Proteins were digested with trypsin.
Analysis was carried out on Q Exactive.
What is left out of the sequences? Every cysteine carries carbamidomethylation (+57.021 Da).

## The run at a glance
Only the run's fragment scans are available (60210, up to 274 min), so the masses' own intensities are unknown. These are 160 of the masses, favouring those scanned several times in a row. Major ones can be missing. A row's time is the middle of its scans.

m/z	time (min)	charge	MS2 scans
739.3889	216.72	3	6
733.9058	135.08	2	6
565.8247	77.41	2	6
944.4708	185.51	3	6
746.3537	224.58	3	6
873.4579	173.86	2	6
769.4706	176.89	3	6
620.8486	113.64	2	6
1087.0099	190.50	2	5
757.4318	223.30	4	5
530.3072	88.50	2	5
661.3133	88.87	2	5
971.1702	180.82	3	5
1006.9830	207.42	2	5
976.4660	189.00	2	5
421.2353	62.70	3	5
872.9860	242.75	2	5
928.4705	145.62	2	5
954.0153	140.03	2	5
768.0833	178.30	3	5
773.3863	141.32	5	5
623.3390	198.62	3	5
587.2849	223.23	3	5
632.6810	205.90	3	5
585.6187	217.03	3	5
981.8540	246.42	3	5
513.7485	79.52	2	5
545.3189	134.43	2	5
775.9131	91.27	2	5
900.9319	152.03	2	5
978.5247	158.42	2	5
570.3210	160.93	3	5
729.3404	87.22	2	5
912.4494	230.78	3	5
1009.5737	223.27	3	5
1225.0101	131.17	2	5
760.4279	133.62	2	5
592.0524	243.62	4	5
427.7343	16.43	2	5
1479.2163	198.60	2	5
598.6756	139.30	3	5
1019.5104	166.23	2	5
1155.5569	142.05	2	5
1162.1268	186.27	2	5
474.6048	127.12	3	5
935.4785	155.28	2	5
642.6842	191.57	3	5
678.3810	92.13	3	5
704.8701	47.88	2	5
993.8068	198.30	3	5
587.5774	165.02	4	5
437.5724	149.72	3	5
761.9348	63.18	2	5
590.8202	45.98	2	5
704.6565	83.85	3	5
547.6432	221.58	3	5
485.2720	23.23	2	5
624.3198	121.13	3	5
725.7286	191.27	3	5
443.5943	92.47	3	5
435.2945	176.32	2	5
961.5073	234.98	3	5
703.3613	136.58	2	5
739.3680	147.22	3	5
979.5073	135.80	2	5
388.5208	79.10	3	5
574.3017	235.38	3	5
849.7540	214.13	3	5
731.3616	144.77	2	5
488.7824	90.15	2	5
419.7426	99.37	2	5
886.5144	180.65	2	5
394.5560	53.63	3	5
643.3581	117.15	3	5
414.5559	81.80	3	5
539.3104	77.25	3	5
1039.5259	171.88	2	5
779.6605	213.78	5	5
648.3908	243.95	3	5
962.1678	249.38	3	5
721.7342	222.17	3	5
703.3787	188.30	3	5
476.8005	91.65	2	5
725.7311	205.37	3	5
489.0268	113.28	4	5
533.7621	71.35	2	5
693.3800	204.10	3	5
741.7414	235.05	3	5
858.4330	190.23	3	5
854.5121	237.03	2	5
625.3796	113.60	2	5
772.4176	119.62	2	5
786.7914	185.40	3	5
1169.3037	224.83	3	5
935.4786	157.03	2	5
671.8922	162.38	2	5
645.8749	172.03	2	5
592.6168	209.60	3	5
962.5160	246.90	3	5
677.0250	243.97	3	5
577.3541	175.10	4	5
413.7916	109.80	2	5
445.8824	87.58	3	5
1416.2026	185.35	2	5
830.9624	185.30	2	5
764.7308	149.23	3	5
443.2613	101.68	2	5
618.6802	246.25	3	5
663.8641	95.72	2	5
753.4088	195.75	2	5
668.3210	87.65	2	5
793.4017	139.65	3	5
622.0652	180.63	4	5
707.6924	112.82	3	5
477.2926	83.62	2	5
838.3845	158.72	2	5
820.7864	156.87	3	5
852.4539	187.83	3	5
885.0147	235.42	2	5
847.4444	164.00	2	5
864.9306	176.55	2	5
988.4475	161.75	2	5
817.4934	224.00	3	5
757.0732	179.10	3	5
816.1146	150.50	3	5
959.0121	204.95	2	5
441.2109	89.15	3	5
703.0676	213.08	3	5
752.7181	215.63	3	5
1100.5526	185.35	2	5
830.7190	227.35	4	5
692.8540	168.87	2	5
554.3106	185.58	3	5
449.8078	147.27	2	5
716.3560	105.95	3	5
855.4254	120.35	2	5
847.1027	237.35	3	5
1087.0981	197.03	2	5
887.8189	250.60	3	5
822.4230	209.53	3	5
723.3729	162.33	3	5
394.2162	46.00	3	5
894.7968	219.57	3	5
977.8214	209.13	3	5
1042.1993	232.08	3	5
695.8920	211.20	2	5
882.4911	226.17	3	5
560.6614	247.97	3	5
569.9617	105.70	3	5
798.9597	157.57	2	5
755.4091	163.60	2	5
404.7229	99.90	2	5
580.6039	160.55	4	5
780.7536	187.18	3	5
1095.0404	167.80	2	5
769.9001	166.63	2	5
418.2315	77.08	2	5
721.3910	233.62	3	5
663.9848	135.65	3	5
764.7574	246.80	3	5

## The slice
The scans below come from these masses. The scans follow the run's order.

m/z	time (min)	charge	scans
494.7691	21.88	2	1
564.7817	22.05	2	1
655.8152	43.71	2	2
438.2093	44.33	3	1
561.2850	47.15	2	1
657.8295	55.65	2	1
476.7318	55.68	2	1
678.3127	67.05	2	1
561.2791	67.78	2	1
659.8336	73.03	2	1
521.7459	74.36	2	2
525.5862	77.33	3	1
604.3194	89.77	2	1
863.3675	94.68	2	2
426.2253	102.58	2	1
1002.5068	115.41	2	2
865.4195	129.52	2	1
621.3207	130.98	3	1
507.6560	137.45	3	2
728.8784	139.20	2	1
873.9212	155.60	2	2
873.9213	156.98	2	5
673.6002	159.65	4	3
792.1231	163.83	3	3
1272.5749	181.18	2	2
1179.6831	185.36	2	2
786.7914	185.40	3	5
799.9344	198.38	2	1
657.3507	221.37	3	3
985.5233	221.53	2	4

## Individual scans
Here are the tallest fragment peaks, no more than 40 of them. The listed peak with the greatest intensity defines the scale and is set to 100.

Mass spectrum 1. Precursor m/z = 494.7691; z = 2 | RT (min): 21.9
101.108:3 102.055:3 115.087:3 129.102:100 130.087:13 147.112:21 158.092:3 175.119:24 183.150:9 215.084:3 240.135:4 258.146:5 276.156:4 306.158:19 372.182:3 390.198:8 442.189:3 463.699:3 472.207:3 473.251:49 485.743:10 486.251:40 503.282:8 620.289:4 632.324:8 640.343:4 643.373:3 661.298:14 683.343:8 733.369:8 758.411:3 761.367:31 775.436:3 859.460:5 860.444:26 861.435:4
Shortlist:
- KVEELNEK, high
Annotated peaks:
147.112,y1
276.156,y2
390.198,y3
503.282,y4
632.324,y5
761.367,y6
860.444,y7
486.251,b4
129.102,y1-H2O
130.087,y1-NH3
258.146,y2-H2O
101.108,a1
102.055,immonium E

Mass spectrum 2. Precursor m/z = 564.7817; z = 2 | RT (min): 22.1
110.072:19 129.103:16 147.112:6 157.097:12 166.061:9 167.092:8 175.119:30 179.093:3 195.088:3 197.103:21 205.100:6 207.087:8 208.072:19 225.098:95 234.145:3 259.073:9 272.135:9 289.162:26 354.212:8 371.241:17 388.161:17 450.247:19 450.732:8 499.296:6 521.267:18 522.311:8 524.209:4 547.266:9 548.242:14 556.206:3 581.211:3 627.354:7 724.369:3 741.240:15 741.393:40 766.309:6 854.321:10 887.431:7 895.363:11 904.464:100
Shortlist:
- SHYNQQPVR, high
Annotated peaks:
175.119,y1
371.241,y3
499.296,y4
627.354,y5
741.393,y6
904.464,y7
521.267,y8++
225.098,b2
388.161,b3
354.212,y3-NH3
724.369,y6-NH3
887.431,y7-NH3
207.087,b2-H2O
197.103,a2
110.072,immonium H

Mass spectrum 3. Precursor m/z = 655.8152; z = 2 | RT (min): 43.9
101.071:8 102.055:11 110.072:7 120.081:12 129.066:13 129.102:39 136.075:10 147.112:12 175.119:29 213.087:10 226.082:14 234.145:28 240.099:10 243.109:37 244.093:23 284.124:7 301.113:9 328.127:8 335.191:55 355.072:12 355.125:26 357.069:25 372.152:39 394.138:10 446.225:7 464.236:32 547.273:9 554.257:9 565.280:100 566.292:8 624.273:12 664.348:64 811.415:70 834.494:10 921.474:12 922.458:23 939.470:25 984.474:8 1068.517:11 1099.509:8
Shortlist:
- AGNEQFVTETSK, high
Annotated peaks:
147.112,y1
234.145,y2
335.191,y3
464.236,y4
565.280,y5
664.348,y6
811.415,y7
939.470,y8
1068.517,y9
129.066,b2
243.109,b3
372.152,b4
129.102,y1-H2O
446.225,y4-H2O
547.273,y5-H2O
921.474,y8-H2O
922.458,y8-NH3
226.082,b3-NH3
355.125,b4-NH3
101.071,a2
244.093,NE internal
301.113,GNE internal
102.055,immonium E
120.081,immonium F

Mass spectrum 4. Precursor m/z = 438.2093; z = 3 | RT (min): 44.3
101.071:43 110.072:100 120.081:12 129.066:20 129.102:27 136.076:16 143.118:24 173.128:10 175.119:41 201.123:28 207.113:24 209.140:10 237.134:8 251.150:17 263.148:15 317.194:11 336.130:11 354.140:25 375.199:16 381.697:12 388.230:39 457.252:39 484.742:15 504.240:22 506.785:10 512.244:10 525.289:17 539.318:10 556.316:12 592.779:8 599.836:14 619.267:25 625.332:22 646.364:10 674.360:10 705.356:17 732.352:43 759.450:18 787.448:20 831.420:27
Shortlist:
- GASEHVLDEAER, high
Annotated peaks:
175.119,y1
375.199,y3
504.240,y4
619.267,y5
732.352,y6
831.420,y7
484.742,y8++
592.779,y10++
129.066,b2
101.071,a2
209.140,HV-CO internal
237.134,HV internal
336.130,SEH-H2O internal
354.140,SEH internal
110.072,immonium H

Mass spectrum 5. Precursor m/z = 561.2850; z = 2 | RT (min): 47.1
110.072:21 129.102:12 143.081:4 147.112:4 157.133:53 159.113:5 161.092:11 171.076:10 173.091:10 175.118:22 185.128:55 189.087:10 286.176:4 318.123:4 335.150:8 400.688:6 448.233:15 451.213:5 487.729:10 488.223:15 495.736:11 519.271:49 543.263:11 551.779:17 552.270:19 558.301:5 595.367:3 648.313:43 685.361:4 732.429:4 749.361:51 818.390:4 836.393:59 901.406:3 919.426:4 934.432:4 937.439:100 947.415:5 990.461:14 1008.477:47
Shortlist:
- IATSTEALCR, high
Annotated peaks:
175.118,y1
335.150,y2
448.233,y3
519.271,y4
648.313,y5
749.361,y6
836.393,y7
937.439,y8
1008.477,y9
185.128,b2
286.176,b3
318.123,y2-NH3
818.390,y7-H2O
919.426,y8-H2O
990.461,y9-H2O
495.736,y9-H2O++
157.133,a2
161.092,TS-CO internal
171.076,TS-H2O internal
173.091,AT internal
189.087,TS internal

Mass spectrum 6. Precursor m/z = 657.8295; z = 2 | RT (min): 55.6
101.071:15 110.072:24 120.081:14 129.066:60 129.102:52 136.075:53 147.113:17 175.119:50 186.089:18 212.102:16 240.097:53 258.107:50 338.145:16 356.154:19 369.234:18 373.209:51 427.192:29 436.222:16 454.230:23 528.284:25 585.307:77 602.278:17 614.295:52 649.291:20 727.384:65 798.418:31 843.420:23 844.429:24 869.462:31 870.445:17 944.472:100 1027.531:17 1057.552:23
Shortlist:
- EQITLQDNPEK, fairly high
Annotated peaks:
147.113,y1
373.209,y3
602.278,y5
843.420,y7
944.472,y8
1057.552,y9
258.107,b2
129.102,y1-H2O
240.097,b2-H2O
454.230,b4-H2O
101.071,immonium Q
844.429,y7 13C

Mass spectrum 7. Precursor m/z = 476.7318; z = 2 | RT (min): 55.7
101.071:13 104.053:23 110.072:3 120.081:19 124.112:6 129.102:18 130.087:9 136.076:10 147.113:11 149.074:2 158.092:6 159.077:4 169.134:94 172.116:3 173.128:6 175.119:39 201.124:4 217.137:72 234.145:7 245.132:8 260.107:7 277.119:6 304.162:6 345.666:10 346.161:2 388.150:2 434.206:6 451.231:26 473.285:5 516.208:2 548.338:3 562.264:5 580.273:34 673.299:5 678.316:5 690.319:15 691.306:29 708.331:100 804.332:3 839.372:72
Shortlist:
- IMQEFER, fairly high
Annotated peaks:
175.119,y1
304.162,y2
451.231,y3
580.273,y4
708.331,y5
839.372,y6
245.132,b2
158.092,y1-NH3
434.206,y3-NH3
562.264,y4-H2O
690.319,y5-H2O
691.306,y5-NH3
345.666,y5-H2O++
217.137,a2
260.107,MQ internal
277.119,EF internal
101.071,immonium Q
104.053,immonium M
120.081,immonium F

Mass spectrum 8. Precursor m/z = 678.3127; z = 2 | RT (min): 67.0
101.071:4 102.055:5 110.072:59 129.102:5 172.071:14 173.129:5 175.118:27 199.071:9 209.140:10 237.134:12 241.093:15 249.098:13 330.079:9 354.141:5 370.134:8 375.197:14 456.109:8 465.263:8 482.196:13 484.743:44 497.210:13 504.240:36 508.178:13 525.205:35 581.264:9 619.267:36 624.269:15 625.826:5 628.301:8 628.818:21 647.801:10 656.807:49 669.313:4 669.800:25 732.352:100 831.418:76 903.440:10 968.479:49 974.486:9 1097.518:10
Relative to scan 4, the neutral mass is about 43.00 Da heavier. Recurring here: that scan's y1, y3, y4, y5, y6, y7 and y8++. Shifted by that mass: scan 4's b2 to 172.071.
Shortlist:
- [Carbamyl]-GASEHVLDEAER, fairly high
Annotated peaks:
175.118,y1
375.197,y3
504.240,y4
619.267,y5
732.352,y6
831.418,y7
968.479,y8
484.743,y8++
1097.518,y9
628.301,y11++
172.071,b2
525.205,b5
624.269,b6
241.093,b3-H2O
370.134,b4-H2O
497.210,a5
669.313,prec-H2O++
669.800,prec-NH3++
209.140,HV-CO internal
237.134,HV internal
354.141,SEH internal
102.055,immonium E
110.072,immonium H

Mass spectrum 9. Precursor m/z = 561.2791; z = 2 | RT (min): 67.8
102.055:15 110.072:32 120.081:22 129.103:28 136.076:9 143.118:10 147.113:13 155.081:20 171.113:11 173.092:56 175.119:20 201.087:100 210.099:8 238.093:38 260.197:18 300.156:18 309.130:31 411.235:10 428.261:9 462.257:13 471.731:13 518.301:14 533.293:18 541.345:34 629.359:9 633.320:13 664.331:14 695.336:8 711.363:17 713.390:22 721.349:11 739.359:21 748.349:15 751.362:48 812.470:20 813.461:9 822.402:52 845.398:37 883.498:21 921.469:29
Shortlist:
- AEVASMASDLK, high
Annotated peaks:
147.113,y1
260.197,y2
462.257,y4
533.293,y5
664.331,y6
751.362,y7
822.402,y8
921.469,y9
201.087,b2
300.156,b3
129.103,y1-H2O
173.092,a2
143.118,VA-CO internal
171.113,VA internal
102.055,immonium E

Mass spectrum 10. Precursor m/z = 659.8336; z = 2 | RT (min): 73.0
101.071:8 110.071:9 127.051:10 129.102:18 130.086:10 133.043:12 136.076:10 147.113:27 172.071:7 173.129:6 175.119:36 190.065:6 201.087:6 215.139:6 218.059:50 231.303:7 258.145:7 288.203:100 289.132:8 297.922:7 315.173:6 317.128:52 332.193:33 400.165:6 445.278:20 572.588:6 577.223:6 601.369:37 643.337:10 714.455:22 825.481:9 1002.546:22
Shortlist:
- CGVCQIGVIGQK, high
Annotated peaks:
147.113,y1
332.193,y3
445.278,y4
601.369,y6
714.455,y7
1002.546,y9
218.059,b2
317.128,b3
129.102,y1-H2O
130.086,y1-NH3
258.145,y2-NH3
825.481,y8-NH3
133.043,a1
190.065,a2
289.132,a3
101.071,immonium Q

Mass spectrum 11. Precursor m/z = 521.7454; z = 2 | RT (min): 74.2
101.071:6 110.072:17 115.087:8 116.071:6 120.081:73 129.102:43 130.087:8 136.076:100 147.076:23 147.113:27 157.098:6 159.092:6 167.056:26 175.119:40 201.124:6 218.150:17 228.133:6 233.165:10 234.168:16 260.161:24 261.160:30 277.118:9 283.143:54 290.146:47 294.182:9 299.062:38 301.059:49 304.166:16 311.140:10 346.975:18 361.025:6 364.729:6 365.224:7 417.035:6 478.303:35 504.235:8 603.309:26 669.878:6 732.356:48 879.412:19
Shortlist:
- YFEVVDDR, high
Annotated peaks:
175.119,y1
290.146,y2
504.235,y4
603.309,y5
732.356,y6
879.412,y7
311.140,b2
283.143,a2
277.118,FE internal
120.081,immonium F
136.076,immonium Y

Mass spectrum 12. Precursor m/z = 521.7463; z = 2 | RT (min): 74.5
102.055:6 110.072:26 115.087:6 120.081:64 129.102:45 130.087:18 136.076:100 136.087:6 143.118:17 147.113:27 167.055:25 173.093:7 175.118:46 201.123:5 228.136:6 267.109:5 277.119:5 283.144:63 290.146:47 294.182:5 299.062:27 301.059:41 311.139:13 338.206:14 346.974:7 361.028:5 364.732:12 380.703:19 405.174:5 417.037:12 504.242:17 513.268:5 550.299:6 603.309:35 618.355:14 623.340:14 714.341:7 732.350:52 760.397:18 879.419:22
The same precursor as scan 11 and at about the same time. Shared peaks include scan 11's b2, y1, y2, y4, y5, y6 and y7.
Shortlist:
- YFEVVDDR, high
Annotated peaks:
175.118,y1
290.146,y2
405.174,y3
504.242,y4
603.309,y5
732.350,y6
879.419,y7
311.139,b2
714.341,y6-H2O
283.144,a2
277.119,FE internal
102.055,immonium E
120.081,immonium F
136.076,immonium Y

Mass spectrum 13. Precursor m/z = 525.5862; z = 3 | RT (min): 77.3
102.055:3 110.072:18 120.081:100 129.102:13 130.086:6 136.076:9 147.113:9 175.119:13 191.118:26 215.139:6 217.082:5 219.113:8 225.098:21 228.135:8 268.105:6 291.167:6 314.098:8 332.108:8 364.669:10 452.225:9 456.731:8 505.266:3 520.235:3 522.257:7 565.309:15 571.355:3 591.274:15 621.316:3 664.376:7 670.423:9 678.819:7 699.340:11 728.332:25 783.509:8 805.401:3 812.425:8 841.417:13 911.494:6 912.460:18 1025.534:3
Shortlist:
- FADSEIALHAETDR, high
Annotated peaks:
175.119,y1
520.235,y4
591.274,y5
728.332,y6
364.669,y6++
841.417,y7
912.460,y8
456.731,y8++
1025.534,y9
621.316,y11++
678.819,y12++
219.113,b2
191.118,a2
217.082,SE internal
314.098,DSE-H2O internal
332.108,DSE internal
102.055,immonium E
110.072,immonium H
120.081,immonium F

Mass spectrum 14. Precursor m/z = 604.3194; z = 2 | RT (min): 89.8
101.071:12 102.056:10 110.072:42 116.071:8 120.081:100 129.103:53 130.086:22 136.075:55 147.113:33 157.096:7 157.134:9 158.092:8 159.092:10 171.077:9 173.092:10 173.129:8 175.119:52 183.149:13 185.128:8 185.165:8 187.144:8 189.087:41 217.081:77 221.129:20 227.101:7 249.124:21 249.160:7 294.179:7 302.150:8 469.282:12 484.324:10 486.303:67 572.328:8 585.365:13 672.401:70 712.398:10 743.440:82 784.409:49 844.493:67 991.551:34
Shortlist:
- SEFTASVPLTR, high
Annotated peaks:
175.119,y1
486.303,y4
585.365,y5
672.401,y6
743.440,y7
844.493,y8
991.551,y9
217.081,b2
158.092,y1-NH3
469.282,y4-NH3
189.087,a2
173.092,TA internal
221.129,FT-CO internal
249.124,FT internal
102.056,immonium E
120.081,immonium F

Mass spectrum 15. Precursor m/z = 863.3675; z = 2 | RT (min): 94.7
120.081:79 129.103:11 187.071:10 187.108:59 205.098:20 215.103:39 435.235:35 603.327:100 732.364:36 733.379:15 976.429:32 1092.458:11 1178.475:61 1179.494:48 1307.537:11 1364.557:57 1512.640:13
Shortlist:
- DVFGESDEDEPAPYR, high
Annotated peaks:
435.235,y3
603.327,y5
732.364,y6
976.429,y8
1178.475,y10
1307.537,y11
1364.557,y12
215.103,b2
187.108,a2
187.071,GE internal
205.098,FG internal
120.081,immonium F

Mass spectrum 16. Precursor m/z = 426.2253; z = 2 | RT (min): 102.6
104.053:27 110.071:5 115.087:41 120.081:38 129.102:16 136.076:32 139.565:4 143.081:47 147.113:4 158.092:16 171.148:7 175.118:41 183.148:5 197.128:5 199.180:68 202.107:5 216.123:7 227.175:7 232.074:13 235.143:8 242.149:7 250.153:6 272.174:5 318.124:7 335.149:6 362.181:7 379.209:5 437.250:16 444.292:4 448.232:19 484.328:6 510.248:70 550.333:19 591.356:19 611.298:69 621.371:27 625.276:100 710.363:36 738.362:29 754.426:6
Shortlist:
- LLDMGFR, fairly high
Annotated peaks:
175.118,y1
379.209,y3
510.248,y4
625.276,y5
738.362,y6
227.175,b2
158.092,y1-NH3
362.181,y3-NH3
199.180,a2
104.053,immonium M
120.081,immonium F

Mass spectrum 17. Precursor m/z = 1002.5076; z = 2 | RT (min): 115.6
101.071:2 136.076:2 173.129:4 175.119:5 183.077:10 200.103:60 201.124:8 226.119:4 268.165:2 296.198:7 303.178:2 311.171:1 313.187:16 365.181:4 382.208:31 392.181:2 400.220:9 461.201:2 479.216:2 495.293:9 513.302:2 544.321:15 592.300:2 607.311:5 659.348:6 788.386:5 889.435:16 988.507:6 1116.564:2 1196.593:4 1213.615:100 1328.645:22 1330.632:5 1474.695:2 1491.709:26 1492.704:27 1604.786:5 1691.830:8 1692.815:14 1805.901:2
Shortlist:
- AQISIYDPQVTEDQIQR, high
Annotated peaks:
175.119,y1
303.178,y2
544.321,y4
659.348,y5
788.386,y6
889.435,y7
988.507,y8
1116.564,y9
1213.615,y10
607.311,y10++
1328.645,y11
1491.709,y12
1604.786,y13
1691.830,y14
200.103,b2
313.187,b3
400.220,b4
513.302,b5
1196.593,y10-NH3
1474.695,y12-NH3
183.077,b2-NH3
382.208,b4-H2O
495.293,b5-H2O
173.129,IS-CO internal
201.124,IS internal
226.119,PQ internal
392.181,IYD internal
479.216,SIYD internal
101.071,immonium Q
136.076,immonium Y
1492.704,y12 13C

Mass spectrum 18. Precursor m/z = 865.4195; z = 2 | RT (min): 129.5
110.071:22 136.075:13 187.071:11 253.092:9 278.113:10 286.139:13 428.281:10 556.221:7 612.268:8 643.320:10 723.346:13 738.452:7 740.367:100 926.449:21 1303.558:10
Shortlist:
- DAVYNLQWPPNNGNK, fairly high
Annotated peaks:
643.320,y6
740.367,y7
926.449,y8
187.071,b2
286.139,b3
723.346,y7-NH3
278.113,YN internal
136.075,immonium Y

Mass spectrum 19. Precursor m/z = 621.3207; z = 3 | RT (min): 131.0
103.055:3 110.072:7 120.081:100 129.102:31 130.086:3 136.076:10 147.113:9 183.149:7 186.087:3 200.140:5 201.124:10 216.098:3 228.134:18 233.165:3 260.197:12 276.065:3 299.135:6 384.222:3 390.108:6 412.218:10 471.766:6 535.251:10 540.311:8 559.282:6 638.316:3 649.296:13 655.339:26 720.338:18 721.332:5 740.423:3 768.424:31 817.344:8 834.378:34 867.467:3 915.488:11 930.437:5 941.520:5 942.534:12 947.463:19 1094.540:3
Shortlist:
- DLKPSNLFLNANCDLK, high
Annotated peaks:
147.113,y1
260.197,y2
535.251,y4
649.296,y5
720.338,y6
834.378,y7
947.463,y8
1094.540,y9
655.339,b6
768.424,b7
915.488,b8
129.102,y1-H2O
130.086,y1-NH3
817.344,y7-NH3
930.437,y8-NH3
638.316,b6-NH3
201.124,a2
186.087,NA internal
200.140,NL-CO internal
228.134,NL internal
276.065,CD internal
299.135,PSN internal
390.108,NCD internal
412.218,PSNL internal
120.081,immonium F

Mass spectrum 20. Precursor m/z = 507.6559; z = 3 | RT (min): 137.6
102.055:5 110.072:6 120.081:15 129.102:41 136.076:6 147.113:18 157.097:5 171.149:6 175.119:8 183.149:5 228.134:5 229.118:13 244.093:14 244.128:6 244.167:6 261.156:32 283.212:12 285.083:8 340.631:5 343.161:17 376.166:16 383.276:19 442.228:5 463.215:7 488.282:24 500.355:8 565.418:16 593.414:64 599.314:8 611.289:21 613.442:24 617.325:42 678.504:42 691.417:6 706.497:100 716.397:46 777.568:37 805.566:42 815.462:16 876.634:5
Shortlist:
- ILRPLLVVENLNK, high
Annotated peaks:
147.113,y1
261.156,y2
488.282,y4
617.325,y5
716.397,y6
815.462,y7
383.276,b3
593.414,b5
706.497,b6
805.566,b7
129.102,y1-H2O
244.128,y2-NH3
599.314,y5-H2O
565.418,a5
678.504,a6
777.568,a7
228.134,NL internal
229.118,VE internal
244.093,EN internal
343.161,VEN internal
442.228,VVEN internal
102.055,immonium E

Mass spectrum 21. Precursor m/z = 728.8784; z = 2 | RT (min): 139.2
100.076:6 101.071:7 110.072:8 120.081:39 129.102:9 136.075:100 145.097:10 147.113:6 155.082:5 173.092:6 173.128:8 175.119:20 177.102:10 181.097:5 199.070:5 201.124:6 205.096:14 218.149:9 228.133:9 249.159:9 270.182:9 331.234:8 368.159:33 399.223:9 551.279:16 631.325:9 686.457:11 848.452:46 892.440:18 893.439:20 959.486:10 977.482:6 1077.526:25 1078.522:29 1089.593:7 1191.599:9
Shortlist: no peptide assigned

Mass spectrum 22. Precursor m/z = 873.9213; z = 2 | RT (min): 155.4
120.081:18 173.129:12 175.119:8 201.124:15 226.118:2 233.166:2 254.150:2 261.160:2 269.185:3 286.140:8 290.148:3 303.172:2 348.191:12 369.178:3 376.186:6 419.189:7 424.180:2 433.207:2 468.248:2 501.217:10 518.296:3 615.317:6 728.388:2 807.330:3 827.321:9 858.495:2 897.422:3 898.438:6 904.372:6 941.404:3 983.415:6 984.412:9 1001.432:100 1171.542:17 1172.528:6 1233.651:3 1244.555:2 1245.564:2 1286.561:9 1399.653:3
Shortlist:
- TVFIDGLPPSWDEDR, high
Annotated peaks:
175.119,y1
290.148,y2
419.189,y3
807.330,y6
904.372,y7
1001.432,y8
501.217,y8++
1171.542,y10
1286.561,y11
1399.653,y12
201.124,b2
348.191,b3
983.415,y8-H2O
984.412,y8-NH3
615.317,b6-H2O
728.388,b7-H2O
173.129,a2
233.166,FI-CO internal
261.160,FI internal
286.140,IDG internal
376.186,FID internal
433.207,FIDG internal
120.081,immonium F

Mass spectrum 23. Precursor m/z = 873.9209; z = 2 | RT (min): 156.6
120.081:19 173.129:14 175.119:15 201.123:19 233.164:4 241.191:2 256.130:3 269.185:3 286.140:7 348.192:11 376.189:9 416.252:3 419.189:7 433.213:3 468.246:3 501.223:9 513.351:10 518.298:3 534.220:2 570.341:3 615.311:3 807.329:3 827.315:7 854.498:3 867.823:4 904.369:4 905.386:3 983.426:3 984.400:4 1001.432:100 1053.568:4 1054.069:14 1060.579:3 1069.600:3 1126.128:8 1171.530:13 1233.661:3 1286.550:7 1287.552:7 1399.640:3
The same precursor as scan 22. Shared peaks include that scan's y3, y6, y7, y8, y8++, y10, y11 and y12.
Shortlist:
- TVFIDGLPPSWDEDR, high
Annotated peaks:
175.119,y1
419.189,y3
534.220,y4
807.329,y6
904.369,y7
1001.432,y8
501.223,y8++
1171.530,y10
1286.550,y11
1399.640,y12
201.123,b2
348.192,b3
983.426,y8-H2O
984.400,y8-NH3
615.311,b6-H2O
173.129,a2
286.140,IDG internal
376.189,FID internal
120.081,immonium F
1287.552,y11 13C

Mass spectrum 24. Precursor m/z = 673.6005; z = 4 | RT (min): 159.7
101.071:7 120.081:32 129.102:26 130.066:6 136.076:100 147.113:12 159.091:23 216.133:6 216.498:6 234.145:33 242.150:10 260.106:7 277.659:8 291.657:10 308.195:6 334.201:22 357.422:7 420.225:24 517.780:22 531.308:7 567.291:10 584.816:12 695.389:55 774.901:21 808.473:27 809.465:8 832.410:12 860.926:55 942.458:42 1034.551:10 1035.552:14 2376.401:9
Shortlist:
- CVKPPIIYGDVSRPNPMTVFWSK, high
Annotated peaks:
147.113,y1
234.145,y2
420.225,y3
567.291,y4
774.901,y13++
832.410,y14++
860.926,y15++
942.458,y16++
260.106,b2
291.657,b5++
695.389,b6
808.473,b7
129.102,y1-H2O
216.133,y2-H2O
308.195,PPI internal
120.081,immonium F
136.076,immonium Y
159.091,immonium W

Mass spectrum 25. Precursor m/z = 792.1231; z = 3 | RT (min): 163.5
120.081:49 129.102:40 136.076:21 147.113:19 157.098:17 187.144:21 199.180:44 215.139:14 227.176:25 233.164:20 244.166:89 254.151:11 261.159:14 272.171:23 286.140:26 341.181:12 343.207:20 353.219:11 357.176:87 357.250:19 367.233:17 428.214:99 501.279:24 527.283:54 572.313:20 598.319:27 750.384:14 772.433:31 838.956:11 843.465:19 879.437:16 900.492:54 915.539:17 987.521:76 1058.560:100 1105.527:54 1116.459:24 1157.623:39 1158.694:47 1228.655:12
Shortlist:
- LLGTVTIASGGVM[Oxidation]PNIHNLLLPK, fairly high
Annotated peaks:
147.113,y1
244.166,y2
357.250,y3
1158.694,y10
838.956,y16++
227.176,b2
129.102,y1-H2O
367.233,b4-H2O
199.180,a2

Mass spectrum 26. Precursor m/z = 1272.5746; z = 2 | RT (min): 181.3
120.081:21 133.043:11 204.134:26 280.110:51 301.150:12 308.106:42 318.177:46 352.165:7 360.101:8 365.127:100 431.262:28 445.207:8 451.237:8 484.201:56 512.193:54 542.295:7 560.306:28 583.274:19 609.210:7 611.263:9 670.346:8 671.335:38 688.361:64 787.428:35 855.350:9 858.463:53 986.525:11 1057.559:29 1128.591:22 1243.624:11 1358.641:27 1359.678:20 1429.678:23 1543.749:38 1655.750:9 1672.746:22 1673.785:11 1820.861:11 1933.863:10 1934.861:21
Shortlist:
- CFGFVN[Deamidated]FESPDDAAQAVQELNGK, fairly high
Annotated peaks:
204.134,y2
318.177,y3
431.262,y4
560.306,y5
688.361,y6
787.428,y7
858.463,y8
986.525,y9
1057.559,y10
1128.591,y11
1243.624,y12
1358.641,y13
1933.863,y18
308.106,b2
365.127,b3
512.193,b4
611.263,b5
301.150,y3-NH3
542.295,y5-H2O
670.346,y6-H2O
671.335,y6-NH3
855.350,b7-H2O
133.043,a1
280.110,a2
484.201,a4
352.165,FGF internal
120.081,immonium F
1934.861,y18 13C

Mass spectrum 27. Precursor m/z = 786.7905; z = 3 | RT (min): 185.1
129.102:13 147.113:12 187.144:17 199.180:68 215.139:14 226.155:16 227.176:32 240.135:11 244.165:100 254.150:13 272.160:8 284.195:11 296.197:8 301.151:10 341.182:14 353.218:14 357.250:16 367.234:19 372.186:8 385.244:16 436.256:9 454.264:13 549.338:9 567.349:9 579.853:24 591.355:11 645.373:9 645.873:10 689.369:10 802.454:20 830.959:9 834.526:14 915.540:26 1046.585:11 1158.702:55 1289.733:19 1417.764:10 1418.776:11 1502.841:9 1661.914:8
Against scan 25, this peptide measures about 16.00 Da lighter. The peaks in common include that scan's b2, y1, y2, y3 and y10. Moved by the same mass, divided by the ion's charge: that scan's y16++ to 830.959.
Shortlist:
- LLGTVTIASGGVMPNIHNLLLPK, high
Annotated peaks:
147.113,y1
244.165,y2
357.250,y3
834.526,y7
1158.702,y10
579.853,y10++
1289.733,y11
645.373,y11++
1502.841,y14
830.959,y16++
227.176,b2
284.195,b3
385.244,b4
1661.914,b17
129.102,y1-H2O
226.155,y2-H2O
367.234,b4-H2O
567.349,b6-H2O
199.180,a2
187.144,TI-CO internal
215.139,TI internal
254.150,LGT-H2O internal
272.160,LGT internal
301.151,SGGV internal
689.369,PNIHNL internal
645.873,y11++ 13C

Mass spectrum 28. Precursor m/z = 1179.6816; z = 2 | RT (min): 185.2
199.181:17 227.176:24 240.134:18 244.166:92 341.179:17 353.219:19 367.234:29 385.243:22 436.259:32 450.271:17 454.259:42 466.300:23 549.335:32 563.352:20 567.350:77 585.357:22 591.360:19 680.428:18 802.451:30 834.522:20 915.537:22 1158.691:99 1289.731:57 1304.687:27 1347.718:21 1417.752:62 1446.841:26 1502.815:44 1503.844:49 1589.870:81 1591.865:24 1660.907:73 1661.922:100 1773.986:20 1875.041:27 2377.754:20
The same neutral mass as scan 27, at another charge and at about the same time. Shared peaks include scan 27's b2, b4, y2, y7, y10 and y11.
Shortlist:
- LLGTVTIASGGVMPNIHNLLLPK, high
Annotated peaks:
244.166,y2
834.522,y7
1158.691,y10
1289.731,y11
1589.870,y15
1660.907,y16
1773.986,y17
1875.041,y18
227.176,b2
385.243,b4
585.357,b6
367.234,b4-H2O
466.300,b5-H2O
567.350,b6-H2O
680.428,b7-H2O
199.181,a2
1661.922,y16 13C

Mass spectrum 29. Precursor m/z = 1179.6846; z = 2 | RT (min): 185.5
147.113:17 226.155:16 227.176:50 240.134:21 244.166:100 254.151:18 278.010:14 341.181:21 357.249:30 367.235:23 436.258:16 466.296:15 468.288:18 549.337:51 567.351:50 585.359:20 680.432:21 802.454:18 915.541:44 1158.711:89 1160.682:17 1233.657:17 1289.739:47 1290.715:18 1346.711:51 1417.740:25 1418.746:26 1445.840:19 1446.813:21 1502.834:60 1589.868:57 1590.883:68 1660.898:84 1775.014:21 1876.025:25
The same neutral mass as scan 27, at another charge and at about the same time. Recurring here: scan 27's b2, y1, y2, y3, y10, y11 and y14.
Shortlist:
- LLGTVTIASGGVMPNIHNLLLPK, high
Annotated peaks:
147.113,y1
244.166,y2
357.249,y3
1158.711,y10
1289.739,y11
1445.840,y13
1502.834,y14
1589.868,y15
1660.898,y16
227.176,b2
585.359,b6
226.155,y2-H2O
367.235,b4-H2O
466.296,b5-H2O
567.351,b6-H2O
680.432,b7-H2O
1590.883,y15 13C

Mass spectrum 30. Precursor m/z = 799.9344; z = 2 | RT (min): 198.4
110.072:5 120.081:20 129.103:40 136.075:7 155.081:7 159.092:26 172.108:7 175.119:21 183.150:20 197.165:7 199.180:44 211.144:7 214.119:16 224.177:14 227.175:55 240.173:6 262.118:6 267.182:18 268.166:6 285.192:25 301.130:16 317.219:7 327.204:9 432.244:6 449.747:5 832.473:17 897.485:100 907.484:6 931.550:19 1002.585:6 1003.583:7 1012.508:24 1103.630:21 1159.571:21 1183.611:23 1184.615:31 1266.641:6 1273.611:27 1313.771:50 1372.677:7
Shortlist:
- ILVNFDPTTYFLR, fairly high
Annotated peaks:
175.119,y1
897.485,y7
1012.508,y8
1159.571,y9
1273.611,y10
1372.677,y11
227.175,b2
199.180,a2
214.119,VN internal
262.118,NF internal
327.204,LVN internal
120.081,immonium F
136.075,immonium Y

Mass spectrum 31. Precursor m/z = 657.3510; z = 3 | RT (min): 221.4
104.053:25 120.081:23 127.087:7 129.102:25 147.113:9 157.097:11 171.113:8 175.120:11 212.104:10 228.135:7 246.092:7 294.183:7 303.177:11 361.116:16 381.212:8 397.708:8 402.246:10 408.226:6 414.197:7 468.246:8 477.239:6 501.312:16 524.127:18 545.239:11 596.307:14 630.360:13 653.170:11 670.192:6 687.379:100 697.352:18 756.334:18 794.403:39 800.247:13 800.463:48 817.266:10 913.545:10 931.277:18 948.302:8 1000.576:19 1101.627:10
Shortlist:
- MNDIAPNLTSLIGEVVGAR, high
Annotated peaks:
175.120,y1
303.177,y3
402.246,y4
501.312,y5
630.360,y6
687.379,y7
800.463,y8
913.545,y9
1000.576,y10
1101.627,y11
246.092,b2
361.116,b3
545.239,b5
756.334,b7
129.102,VG-CO internal
157.097,VG internal
171.113,IG internal
212.104,PN internal
228.135,NL internal
414.197,NDIA internal
104.053,immonium M

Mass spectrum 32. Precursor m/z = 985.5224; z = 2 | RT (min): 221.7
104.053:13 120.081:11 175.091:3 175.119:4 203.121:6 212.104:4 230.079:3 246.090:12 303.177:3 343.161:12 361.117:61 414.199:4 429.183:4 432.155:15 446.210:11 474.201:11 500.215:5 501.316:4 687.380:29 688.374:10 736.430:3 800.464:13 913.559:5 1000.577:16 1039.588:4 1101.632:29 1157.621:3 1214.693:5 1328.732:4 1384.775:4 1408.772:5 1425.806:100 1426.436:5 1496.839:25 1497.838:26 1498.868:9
Same neutral mass as scan 31, in a different charge state and at about the same time. The peaks in common include that scan's y1, y3, y5, y7, y8, y9, y10 and y11.
Shortlist:
- MNDIAPNLTSLIGEVVGAR, high
Annotated peaks:
175.119,y1
303.177,y3
501.316,y5
687.380,y7
800.464,y8
913.559,y9
1000.577,y10
1101.632,y11
1214.693,y12
1328.732,y13
1425.806,y14
1496.839,y15
246.090,b2
361.117,b3
474.201,b4
1408.772,y14-NH3
446.210,a4
212.104,PN internal
230.079,ND internal
343.161,NDI internal
414.199,NDIA internal
104.053,immonium M
1497.838,y15 13C

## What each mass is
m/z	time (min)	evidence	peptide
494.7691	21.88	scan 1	KVEELNEK
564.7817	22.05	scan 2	SHYNQQPVR
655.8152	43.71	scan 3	AGNEQFVTETSK
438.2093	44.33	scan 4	GASEHVLDEAER
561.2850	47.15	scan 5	IATSTEALCR
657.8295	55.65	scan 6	EQITLQDNPEK
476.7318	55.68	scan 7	IMQEFER
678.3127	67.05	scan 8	[Carbamyl]-GASEHVLDEAER
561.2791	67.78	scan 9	AEVASMASDLK
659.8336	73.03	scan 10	CGVCQIGVIGQK
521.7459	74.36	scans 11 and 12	YFEVVDDR
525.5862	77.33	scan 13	FADSEIALHAETDR
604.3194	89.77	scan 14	SEFTASVPLTR
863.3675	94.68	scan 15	DVFGESDEDEPAPYR
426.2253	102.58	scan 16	LLDMGFR
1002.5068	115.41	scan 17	AQISIYDPQVTEDQIQR
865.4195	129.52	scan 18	DAVYNLQWPPNNGNK
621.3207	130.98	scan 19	DLKPSNLFLNANCDLK
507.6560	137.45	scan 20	ILRPLLVVENLNK
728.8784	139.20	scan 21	unassigned
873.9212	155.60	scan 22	TVFIDGLPPSWDEDR
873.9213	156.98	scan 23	TVFIDGLPPSWDEDR
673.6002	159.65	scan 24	CVKPPIIYGDVSRPNPMTVFWSK
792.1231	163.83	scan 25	LLGTVTIASGGVM[Oxidation]PNIHNLLLPK
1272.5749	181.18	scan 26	CFGFVN[Deamidated]FESPDDAAQAVQELNGK
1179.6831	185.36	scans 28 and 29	LLGTVTIASGGVMPNIHNLLLPK
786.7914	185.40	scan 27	LLGTVTIASGGVMPNIHNLLLPK
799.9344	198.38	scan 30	ILVNFDPTTYFLR
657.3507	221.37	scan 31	MNDIAPNLTSLIGEVVGAR
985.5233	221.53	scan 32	MNDIAPNLTSLIGEVVGAR